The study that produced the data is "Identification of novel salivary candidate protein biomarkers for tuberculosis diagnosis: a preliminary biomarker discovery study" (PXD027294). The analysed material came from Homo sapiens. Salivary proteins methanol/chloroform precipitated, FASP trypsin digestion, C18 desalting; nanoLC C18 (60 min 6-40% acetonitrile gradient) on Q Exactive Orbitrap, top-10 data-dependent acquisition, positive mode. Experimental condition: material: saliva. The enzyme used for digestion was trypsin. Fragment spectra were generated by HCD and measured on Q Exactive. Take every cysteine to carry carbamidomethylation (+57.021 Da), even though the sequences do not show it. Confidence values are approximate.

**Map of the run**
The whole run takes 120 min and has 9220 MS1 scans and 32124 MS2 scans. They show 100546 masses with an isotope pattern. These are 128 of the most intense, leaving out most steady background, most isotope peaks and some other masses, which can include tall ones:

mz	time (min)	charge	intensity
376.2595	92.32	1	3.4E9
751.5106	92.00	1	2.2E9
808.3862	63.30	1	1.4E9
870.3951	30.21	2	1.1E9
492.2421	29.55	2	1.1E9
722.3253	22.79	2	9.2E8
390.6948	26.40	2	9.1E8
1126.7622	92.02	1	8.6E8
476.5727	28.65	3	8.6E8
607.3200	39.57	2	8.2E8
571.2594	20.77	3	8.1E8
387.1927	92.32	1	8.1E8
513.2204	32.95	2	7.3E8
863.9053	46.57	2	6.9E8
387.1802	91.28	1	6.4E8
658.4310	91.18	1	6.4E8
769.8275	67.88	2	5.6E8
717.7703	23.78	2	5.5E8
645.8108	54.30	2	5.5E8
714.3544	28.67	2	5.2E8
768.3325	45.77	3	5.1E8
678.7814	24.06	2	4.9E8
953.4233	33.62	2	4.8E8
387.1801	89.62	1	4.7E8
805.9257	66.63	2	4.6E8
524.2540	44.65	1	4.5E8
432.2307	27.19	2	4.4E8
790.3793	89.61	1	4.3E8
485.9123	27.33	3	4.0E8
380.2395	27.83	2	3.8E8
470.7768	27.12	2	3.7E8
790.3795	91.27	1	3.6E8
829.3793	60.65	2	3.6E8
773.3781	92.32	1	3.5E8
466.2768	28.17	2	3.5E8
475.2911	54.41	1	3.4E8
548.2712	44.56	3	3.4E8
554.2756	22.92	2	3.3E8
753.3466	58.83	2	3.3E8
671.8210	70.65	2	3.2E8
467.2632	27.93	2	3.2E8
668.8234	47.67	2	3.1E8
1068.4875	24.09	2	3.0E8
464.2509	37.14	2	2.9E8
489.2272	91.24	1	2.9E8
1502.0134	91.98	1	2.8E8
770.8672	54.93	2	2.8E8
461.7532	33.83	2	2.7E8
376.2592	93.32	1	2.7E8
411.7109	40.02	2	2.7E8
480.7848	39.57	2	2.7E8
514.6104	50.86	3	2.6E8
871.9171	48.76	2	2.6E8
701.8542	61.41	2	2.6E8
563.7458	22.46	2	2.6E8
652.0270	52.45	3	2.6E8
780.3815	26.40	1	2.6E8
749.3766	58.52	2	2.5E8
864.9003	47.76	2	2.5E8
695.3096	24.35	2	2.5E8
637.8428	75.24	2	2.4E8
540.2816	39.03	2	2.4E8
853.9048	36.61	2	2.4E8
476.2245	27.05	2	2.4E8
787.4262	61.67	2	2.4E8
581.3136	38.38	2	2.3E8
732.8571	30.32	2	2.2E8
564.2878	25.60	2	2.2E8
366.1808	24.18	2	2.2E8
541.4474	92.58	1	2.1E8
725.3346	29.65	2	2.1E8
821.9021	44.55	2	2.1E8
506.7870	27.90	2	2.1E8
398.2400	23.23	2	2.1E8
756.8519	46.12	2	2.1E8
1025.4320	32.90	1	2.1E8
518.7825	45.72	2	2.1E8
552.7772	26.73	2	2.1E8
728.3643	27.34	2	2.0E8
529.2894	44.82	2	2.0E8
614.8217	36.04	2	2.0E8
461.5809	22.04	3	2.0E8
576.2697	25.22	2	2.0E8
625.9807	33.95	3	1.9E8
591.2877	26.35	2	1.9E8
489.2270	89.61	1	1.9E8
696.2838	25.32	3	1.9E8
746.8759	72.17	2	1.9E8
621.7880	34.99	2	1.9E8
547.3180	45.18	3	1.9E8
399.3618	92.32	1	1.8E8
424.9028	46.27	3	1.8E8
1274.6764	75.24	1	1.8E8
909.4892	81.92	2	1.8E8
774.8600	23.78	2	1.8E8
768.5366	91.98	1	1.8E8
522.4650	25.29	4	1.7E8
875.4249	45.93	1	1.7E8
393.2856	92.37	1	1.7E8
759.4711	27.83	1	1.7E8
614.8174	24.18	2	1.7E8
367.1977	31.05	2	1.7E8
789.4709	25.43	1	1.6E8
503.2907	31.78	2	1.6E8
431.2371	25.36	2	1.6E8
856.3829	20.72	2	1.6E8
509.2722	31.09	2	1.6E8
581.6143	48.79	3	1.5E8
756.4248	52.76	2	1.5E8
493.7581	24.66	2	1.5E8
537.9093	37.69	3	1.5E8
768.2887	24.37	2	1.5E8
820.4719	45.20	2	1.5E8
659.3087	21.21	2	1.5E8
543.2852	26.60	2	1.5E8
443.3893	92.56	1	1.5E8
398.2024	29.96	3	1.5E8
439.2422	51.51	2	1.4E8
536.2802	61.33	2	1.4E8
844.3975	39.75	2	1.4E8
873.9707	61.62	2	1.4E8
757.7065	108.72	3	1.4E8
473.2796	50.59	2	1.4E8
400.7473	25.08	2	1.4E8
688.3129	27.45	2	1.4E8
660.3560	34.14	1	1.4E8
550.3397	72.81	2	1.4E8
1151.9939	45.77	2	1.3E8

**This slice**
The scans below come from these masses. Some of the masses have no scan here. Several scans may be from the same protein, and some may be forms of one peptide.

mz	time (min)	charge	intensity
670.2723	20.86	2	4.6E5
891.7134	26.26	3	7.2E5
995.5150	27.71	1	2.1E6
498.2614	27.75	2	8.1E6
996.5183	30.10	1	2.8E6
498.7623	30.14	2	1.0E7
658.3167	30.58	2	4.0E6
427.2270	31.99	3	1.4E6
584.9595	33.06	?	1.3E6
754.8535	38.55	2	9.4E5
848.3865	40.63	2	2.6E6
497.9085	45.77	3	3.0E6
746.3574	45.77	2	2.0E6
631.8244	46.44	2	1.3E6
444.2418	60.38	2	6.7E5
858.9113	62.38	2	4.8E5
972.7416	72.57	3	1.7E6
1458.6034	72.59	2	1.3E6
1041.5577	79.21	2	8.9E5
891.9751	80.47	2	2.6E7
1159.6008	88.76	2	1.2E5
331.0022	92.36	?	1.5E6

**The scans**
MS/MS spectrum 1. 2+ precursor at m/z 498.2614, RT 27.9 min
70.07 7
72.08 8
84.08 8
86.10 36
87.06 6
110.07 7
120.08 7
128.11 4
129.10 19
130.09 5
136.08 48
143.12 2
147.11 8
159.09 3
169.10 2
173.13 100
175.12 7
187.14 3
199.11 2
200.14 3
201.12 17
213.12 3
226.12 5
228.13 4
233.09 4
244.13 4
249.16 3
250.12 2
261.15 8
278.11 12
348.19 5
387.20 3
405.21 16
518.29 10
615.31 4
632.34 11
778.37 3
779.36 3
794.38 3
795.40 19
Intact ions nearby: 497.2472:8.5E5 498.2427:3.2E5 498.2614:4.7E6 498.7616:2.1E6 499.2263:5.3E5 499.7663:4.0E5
What each peak is: 84.08 = K-NH3 immonium, 86.10 = L/I immonium, 87.06 = N immonium, 129.10 = y1-H2O, 130.09 = y1-NH3, 136.08 = Y immonium, 147.11 = y1, 173.13 = a2, 200.14 = NL-CO internal, 201.12 = b2, 228.13 = NL internal, 244.13 = y2-NH3, 250.12 = YN-CO internal, 261.15 = y2, 278.11 = YN internal, 348.19 = y3, 387.20 = y4-H2O, 405.21 = y4, 518.29 = y5, 615.31 = y6-NH3, 632.34 = y6, 778.37 = y7-NH3, 795.40 = y7
Interpretation: SLYNLGSNK - very strong, 99%
Source protein: Keratin, type II cytoskeletal 2 oral (KRT76, Q01546) (or a close relative), a common contaminant

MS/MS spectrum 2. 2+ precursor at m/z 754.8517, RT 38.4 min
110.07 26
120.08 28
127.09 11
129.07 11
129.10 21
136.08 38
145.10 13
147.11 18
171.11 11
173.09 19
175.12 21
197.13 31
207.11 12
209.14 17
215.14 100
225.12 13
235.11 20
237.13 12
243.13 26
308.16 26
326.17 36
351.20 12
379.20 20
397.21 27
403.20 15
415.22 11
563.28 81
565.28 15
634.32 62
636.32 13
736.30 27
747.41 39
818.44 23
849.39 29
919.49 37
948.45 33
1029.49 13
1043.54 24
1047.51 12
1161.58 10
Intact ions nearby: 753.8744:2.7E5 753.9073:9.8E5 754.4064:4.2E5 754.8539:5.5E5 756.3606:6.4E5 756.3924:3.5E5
What each peak is: 175.12 = y1, 403.20 = y3, 736.30 = y6, 849.39 = y7, 948.45 = y8, 1047.51 = y9
Interpretation: ASDTSVVLSMDNNR - strong, 90%
Source protein: Keratin, type II cytoskeletal 2 oral (KRT76, Q01546) (or a close relative), a common contaminant

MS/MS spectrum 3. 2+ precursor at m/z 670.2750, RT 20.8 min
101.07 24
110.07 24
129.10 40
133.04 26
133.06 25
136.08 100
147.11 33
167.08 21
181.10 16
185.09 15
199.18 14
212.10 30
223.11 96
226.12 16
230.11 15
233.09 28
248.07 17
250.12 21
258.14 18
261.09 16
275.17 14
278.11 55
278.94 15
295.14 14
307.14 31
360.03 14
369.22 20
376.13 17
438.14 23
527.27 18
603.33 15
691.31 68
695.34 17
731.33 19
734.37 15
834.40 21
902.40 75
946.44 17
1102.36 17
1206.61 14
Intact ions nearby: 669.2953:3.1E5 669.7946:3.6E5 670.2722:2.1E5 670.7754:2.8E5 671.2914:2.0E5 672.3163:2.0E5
What each peak is: 129.10 = y1-H2O, 133.04 = C(cam) immonium, 136.08 = Y immonium, 147.11 = y1, 250.12 = a2, 261.09 = b2-NH3, 278.11 = b2, 307.14 = y2, 438.14 = b3, 691.31 = y6, 902.40 = y8
Interpretation: YNCPNPTADCK - very strong, 99%
Source protein: CD59 glycoprotein (CD59, P13987)

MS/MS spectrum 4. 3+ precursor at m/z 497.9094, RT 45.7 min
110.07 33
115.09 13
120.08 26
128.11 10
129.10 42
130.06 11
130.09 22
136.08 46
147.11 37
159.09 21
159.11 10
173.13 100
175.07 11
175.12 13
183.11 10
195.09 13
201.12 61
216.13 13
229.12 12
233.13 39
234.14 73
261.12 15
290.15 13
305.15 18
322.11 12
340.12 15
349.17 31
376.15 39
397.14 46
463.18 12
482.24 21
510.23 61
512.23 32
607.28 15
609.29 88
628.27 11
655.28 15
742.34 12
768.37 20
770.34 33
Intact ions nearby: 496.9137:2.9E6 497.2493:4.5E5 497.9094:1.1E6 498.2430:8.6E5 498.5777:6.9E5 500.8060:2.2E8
What each peak is: 110.07 = H immonium, 129.10 = y1-H2O, 130.09 = y1-NH3, 136.08 = Y immonium, 147.11 = y1, 175.07 = a2, 195.09 = HG internal, 216.13 = y2-H2O, 233.13 = PY-CO internal, 234.14 = y2, 261.12 = PY internal, 305.15 = y5 2+, 322.11 = b3-H2O, 340.12 = b3, 349.17 = y3, 376.15 = PYD internal, 397.14 = b4, 463.18 = PYDS internal, 482.24 = a5, 510.23 = b5, 512.23 = y4, 607.28 = b6, 609.29 = y5, 770.34 = b7
Interpretation: SDHGLPYLPYDSK - very strong, 99%
Source protein: Lactoperoxidase (LPO, P22079)

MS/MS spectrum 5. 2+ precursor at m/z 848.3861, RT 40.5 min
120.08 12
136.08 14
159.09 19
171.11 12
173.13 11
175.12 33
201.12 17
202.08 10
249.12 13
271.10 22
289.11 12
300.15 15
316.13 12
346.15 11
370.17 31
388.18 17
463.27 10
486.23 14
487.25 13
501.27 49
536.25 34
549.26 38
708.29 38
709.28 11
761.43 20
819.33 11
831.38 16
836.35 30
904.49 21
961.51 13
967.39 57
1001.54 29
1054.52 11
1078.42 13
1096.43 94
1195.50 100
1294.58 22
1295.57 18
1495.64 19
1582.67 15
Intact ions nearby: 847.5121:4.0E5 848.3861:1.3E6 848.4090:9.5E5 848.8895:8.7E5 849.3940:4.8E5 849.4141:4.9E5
What each peak is: 173.13 = a2, 175.12 = y1, 201.12 = b2, 202.08 = SGG internal, 289.11 = SGGS internal, 536.25 = y4, 708.29 = y6, 819.33 = y7-NH3, 836.35 = y7, 967.39 = y8, 1078.42 = y9-H2O, 1096.43 = y9, 1195.50 = y10, 1294.58 = y11, 1495.64 = y14, 1582.67 = y15
Interpretation: ISGGSVVEMQGDEMTR - very strong, 99%
Source protein: Isocitrate dehydrogenase [NADP] cytoplasmic (IDH1, O75874)

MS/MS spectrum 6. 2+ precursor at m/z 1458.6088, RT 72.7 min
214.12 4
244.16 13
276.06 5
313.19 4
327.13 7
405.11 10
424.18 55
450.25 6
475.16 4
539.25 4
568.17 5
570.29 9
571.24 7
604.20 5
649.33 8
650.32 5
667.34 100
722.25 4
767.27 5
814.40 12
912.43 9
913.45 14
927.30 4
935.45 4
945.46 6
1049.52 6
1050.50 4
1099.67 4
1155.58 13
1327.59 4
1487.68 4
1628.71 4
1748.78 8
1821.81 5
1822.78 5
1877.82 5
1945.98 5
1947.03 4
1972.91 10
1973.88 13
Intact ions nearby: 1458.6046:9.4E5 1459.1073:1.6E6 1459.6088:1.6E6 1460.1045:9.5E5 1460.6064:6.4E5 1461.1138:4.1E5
What each peak is: 244.16 = y2, 276.06 = CD internal, 327.13 = PND internal, 405.11 = CDE internal, 424.18 = PPND internal, 475.16 = b4, 568.17 = CDEY internal, 570.29 = y5, 604.20 = b5, 649.33 = y6-H2O, 667.34 = y6, 767.27 = b6, 814.40 = y7, 927.30 = b7, 1155.58 = y10, 1748.78 = y15, 1972.91 = y17-NH3
Interpretation: AQCDEYCIQGDNCFPIMFPPNDPK - strong, 90%
Source protein: Lactoperoxidase (LPO, P22079)

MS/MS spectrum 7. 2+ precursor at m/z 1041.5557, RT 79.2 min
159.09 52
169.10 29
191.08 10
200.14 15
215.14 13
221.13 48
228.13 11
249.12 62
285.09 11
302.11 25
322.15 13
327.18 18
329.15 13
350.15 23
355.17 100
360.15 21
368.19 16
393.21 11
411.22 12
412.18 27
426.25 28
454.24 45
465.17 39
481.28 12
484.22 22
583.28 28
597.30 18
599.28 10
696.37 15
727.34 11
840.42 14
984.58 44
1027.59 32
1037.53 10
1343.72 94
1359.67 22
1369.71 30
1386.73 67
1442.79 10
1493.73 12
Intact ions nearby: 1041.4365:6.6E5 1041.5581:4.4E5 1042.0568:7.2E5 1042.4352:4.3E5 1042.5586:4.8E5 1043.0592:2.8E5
What each peak is: 159.09 = W immonium, 215.14 = a2, 355.17 = PAW internal, 360.15 = PFD internal, 368.19 = PAAQ internal, 393.21 = b4-H2O, 411.22 = b4, 454.24 = PAWV internal, 481.28 = PAAQI internal, 597.30 = b5, 599.28 = PFDPAA internal, 696.37 = b6, 1027.59 = y9, 1369.71 = y12-NH3, 1386.73 = y12
Interpretation: EIPAWVPFDPAAQITKQK[Carbamyl] - very weak, 25%; or EIPAWVPFDPAAQITK[Carbamyl]QK - very weak, 10%
These differ only in where the modification sits.
Source protein: Zinc-alpha-2-glycoprotein (AZGP1, P25311), if the peptide is right

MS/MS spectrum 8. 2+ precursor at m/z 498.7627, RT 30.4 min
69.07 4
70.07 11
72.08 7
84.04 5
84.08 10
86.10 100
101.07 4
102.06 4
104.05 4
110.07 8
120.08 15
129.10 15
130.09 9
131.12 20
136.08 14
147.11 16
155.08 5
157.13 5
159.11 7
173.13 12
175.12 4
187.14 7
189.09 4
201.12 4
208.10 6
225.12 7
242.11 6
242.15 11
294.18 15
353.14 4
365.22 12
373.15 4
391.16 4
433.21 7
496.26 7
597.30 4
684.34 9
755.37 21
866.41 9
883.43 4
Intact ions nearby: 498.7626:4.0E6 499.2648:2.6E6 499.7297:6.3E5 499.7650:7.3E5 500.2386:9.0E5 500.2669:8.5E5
What each peak is: 84.04 = Q-NH3 immonium, 84.08 = K-NH3 immonium, 86.10 = L/I immonium, 101.07 = Q immonium, 104.05 = M immonium, 120.08 = F immonium, 129.10 = y1-H2O, 130.09 = y1-NH3, 147.11 = y1, 189.09 = ST internal, 225.12 = b2-NH3, 242.15 = b2, 294.18 = y2, 365.22 = y3, 391.16 = ASTM internal, 433.21 = y8-H2O 2+, 496.26 = y4, 597.30 = y5, 684.34 = y6, 755.37 = y7, 866.41 = y8-NH3, 883.43 = y8
Interpretation: IQASTMAFK - very strong, 99%
Source protein: Transgelin-2 (TAGLN2, P37802)

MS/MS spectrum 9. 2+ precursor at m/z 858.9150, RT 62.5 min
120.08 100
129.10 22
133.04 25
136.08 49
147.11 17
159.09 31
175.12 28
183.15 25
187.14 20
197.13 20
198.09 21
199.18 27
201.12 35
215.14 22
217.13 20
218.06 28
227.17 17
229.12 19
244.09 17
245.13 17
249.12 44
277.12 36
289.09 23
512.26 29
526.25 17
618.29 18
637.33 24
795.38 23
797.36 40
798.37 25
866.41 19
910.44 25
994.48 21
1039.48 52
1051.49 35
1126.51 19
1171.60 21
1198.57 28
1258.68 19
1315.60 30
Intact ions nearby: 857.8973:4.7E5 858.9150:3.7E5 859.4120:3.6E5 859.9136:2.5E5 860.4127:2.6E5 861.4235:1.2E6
What each peak is: 120.08 = F immonium, 133.04 = C(cam) immonium, 289.09 = GCA internal, 512.26 = b4, 526.25 = b10 2+, 795.38 = b7, 866.41 = b8, 994.48 = b9, 1051.49 = b10, 1198.57 = b11
Interpretation: FLHNPDAAQGFVGCAL - moderate, 75%
Source protein: Methanethiol oxidase (SELENBP1, Q13228), if the peptide is right

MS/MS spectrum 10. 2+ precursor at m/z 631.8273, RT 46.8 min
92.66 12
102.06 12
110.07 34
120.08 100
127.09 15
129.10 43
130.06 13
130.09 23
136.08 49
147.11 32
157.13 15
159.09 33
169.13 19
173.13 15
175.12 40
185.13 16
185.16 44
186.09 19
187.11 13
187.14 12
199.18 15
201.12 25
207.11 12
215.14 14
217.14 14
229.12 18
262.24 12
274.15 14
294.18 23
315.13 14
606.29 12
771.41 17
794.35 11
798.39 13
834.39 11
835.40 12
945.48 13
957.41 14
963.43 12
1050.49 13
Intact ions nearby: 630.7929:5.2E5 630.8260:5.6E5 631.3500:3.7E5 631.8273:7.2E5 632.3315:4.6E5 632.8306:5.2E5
What each peak is: 102.06 = E immonium, 110.07 = H immonium, 120.08 = F immonium, 129.10 = y1-H2O, 130.09 = y1-NH3, 147.11 = y1, 185.16 = a2, 294.18 = y2, 798.39 = y6, 1050.49 = y8
Interpretation: LVS[Formyl]HFVEEFK - weak, 40%
Source protein: Heat shock 70 kDa protein 1-like (HSPA1L, P34931), if the peptide is right

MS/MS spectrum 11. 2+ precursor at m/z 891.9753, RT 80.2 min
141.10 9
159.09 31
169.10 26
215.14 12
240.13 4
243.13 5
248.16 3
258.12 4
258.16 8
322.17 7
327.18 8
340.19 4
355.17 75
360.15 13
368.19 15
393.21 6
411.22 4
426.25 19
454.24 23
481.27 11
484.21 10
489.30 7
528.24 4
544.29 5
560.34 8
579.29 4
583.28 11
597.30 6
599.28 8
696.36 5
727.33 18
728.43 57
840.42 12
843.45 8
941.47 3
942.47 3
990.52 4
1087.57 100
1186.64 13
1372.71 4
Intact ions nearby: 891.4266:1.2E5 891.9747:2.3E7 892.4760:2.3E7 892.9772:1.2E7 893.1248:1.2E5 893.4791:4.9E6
What each peak is: 141.10 = PA-CO internal, 159.09 = W immonium, 169.10 = PA internal, 215.14 = a2, 240.13 = PAA internal, 243.13 = b2, 248.16 = y2, 258.12 = AW internal, 322.17 = b3-H2O, 340.19 = b3, 355.17 = PAW internal, 360.15 = PFD internal, 368.19 = PAAQ internal, 393.21 = b4-H2O, 411.22 = b4, 454.24 = PAWV internal, 481.27 = PAAQI internal, 489.30 = y4, 528.24 = PFDPA internal, 544.29 = y10 2+, 560.34 = y5, 579.29 = b5-H2O, 597.30 = b5, 599.28 = PFDPAA internal, 696.36 = b6, 728.43 = y7, 843.45 = y8, 990.52 = y9, 1087.57 = y10, 1186.64 = y11, 1372.71 = y12
Interpretation: EIPAWVPFDPAAQITK - very strong, 99%
Source protein: Zinc-alpha-2-glycoprotein (AZGP1, P25311)

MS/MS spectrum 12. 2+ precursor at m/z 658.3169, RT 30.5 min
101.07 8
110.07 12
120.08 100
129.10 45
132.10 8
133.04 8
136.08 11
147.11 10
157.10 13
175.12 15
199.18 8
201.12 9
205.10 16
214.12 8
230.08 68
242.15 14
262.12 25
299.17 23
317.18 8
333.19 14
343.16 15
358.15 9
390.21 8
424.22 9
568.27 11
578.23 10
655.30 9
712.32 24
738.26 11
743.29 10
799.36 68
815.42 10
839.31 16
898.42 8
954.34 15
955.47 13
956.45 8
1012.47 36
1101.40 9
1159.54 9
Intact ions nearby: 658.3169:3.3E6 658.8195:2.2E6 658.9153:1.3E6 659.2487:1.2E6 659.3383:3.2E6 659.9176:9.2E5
What each peak is: 120.08 = F immonium, 129.10 = a2, 136.08 = Y immonium, 147.11 = y1, 157.10 = b2, 205.10 = FG internal, 214.12 = GGV internal, 262.12 = FGG internal, 424.22 = y4, 568.27 = y6, 655.30 = y7, 712.32 = y8, 799.36 = y9, 898.42 = y10, 1012.47 = y12, 1159.54 = y13
Interpretation: GVFGGVSGSGSGGYK - very strong, 99%
Source protein: Keratin, type II cytoskeletal 2 oral (KRT76, Q01546) (or a close relative), a common contaminant

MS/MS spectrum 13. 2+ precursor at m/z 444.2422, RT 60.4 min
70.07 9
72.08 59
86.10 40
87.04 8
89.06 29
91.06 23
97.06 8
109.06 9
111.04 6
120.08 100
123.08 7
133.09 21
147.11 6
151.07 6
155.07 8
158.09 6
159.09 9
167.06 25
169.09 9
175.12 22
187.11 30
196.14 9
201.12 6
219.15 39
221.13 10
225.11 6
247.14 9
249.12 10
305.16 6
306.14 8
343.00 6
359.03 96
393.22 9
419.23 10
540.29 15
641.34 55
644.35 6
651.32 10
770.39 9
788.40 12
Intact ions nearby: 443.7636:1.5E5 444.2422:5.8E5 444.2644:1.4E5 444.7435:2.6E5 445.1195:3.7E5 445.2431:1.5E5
What each peak is: 72.08 = V immonium, 120.08 = F immonium, 158.09 = y1-NH3, 175.12 = y1, 219.15 = a2, 221.13 = FT-CO internal, 247.14 = b2, 249.12 = FT internal, 305.16 = y2-NH3, 393.22 = y3, 540.29 = y4, 641.34 = y5, 770.39 = y6-H2O, 788.40 = y6
Interpretation: VFTFAFR - very strong, 99%
Source protein: Lactoperoxidase (LPO, P22079)

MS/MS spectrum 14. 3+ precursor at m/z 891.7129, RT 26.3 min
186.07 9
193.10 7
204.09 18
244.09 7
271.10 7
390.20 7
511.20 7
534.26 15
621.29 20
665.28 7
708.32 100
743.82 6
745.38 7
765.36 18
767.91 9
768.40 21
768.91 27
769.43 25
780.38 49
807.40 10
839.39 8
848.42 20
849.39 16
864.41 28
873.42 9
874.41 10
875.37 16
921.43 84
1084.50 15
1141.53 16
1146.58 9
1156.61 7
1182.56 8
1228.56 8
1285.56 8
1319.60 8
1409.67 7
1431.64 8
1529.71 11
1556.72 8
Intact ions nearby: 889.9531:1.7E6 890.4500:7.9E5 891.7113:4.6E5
What each peak is: 271.10 = b4-H2O, 390.20 = y4, 534.26 = y6, 621.29 = y7, 708.32 = y8, 743.82 = y18 2+, 807.40 = y9, 864.41 = y10, 921.43 = y11, 1084.50 = y12, 1141.53 = y13, 1228.56 = y14, 1285.56 = y15
Interpretation: GGSSSSSSSGYGVSGGSGSGYGGVSSGSTGGR - strong, 90%
Source protein: Keratin, type II cytoskeletal 2 oral (KRT76, Q01546) (or a close relative), a common contaminant

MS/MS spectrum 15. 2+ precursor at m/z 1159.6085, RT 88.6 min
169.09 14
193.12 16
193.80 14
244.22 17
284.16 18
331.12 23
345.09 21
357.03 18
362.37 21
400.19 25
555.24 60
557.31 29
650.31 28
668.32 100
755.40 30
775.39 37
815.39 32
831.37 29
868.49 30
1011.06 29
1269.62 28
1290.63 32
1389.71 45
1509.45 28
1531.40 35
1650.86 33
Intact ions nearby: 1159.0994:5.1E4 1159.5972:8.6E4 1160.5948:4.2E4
What each peak is: -
Interpretation: no peptide assigned

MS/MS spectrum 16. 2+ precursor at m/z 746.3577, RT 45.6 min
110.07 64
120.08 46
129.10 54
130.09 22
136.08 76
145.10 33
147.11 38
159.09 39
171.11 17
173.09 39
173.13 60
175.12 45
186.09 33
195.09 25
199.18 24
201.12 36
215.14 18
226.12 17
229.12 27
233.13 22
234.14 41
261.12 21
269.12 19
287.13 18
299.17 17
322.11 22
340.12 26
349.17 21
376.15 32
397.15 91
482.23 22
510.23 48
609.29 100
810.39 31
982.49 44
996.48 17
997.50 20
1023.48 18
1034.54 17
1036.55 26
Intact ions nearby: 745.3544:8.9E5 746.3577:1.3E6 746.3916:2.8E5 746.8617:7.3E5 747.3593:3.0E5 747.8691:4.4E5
Same neutral mass as scan 4, at another charge and at about the same time. Shared peaks include scan 4's b3, b4, b5, y1, y2, y3 and y5.
What each peak is: 110.07 = H immonium, 129.10 = y1-H2O, 130.09 = y1-NH3, 136.08 = Y immonium, 147.11 = y1, 171.11 = GL internal, 195.09 = HG internal, 233.13 = PY-CO internal, 234.14 = y2, 261.12 = PY internal, 322.11 = b3-H2O, 340.12 = b3, 349.17 = y3, 376.15 = PYD internal, 397.15 = b4, 482.23 = a5, 510.23 = b5, 609.29 = y5, 982.49 = y8
Interpretation: SDHGLPYLPYDSK - very strong, 99%
Source protein: Lactoperoxidase (LPO, P22079)

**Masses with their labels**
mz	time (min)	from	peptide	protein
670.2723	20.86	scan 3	YNCPNPTADCK	CD59
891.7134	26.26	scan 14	GGSSSSSSSGYGVSGGSGSGYGGVSSGSTGGR	KRT76 (or a close relative), a contaminant
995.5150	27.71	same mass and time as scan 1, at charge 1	SLYNLGSNK	KRT76 (or a close relative), a contaminant
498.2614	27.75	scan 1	SLYNLGSNK	KRT76 (or a close relative), a contaminant
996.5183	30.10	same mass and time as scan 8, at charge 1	IQASTMAFK	TAGLN2
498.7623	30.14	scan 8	IQASTMAFK	TAGLN2
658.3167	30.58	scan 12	GVFGGVSGSGSGGYK	KRT76 (or a close relative), a contaminant
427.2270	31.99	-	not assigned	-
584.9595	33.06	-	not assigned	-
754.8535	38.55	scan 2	ASDTSVVLSMDNNR	KRT76 (or a close relative), a contaminant
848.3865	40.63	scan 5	ISGGSVVEMQGDEMTR	IDH1
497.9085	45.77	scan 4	SDHGLPYLPYDSK	LPO
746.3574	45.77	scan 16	SDHGLPYLPYDSK	LPO
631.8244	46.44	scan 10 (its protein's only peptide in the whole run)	LVS[Formyl]HFVEEFK (only a guess)	HSPA1L, if the peptide is right (rests on one peptide)
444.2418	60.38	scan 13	VFTFAFR	LPO
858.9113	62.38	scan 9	FLHNPDAAQGFVGCAL (uncertain)	SELENBP1, if the peptide is right
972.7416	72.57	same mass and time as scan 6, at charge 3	AQCDEYCIQGDNCFPIMFPPNDPK	LPO
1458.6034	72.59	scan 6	AQCDEYCIQGDNCFPIMFPPNDPK	LPO
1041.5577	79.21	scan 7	EIPAWVPFDPAAQITKQK[Carbamyl] (only a guess)	AZGP1, if the peptide is right
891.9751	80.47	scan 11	EIPAWVPFDPAAQITK	AZGP1
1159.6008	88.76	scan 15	not assigned	-
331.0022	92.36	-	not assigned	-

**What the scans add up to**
- Scans 1, 2, 12 and 14: 4 peptides of Keratin, type II cytoskeletal 2 oral (KRT76, Q01546), a common contaminant. These scans cover residues 57-65, 333-346 and 524-570 of its 638 residues. 1 of the peptides could also come from a close relative.
- Scans 4, 6, 13 and 16: 3 peptides of Lactoperoxidase (LPO, P22079). These scans cover residues 244-267, 337-349 and 459-465 of its 712 residues.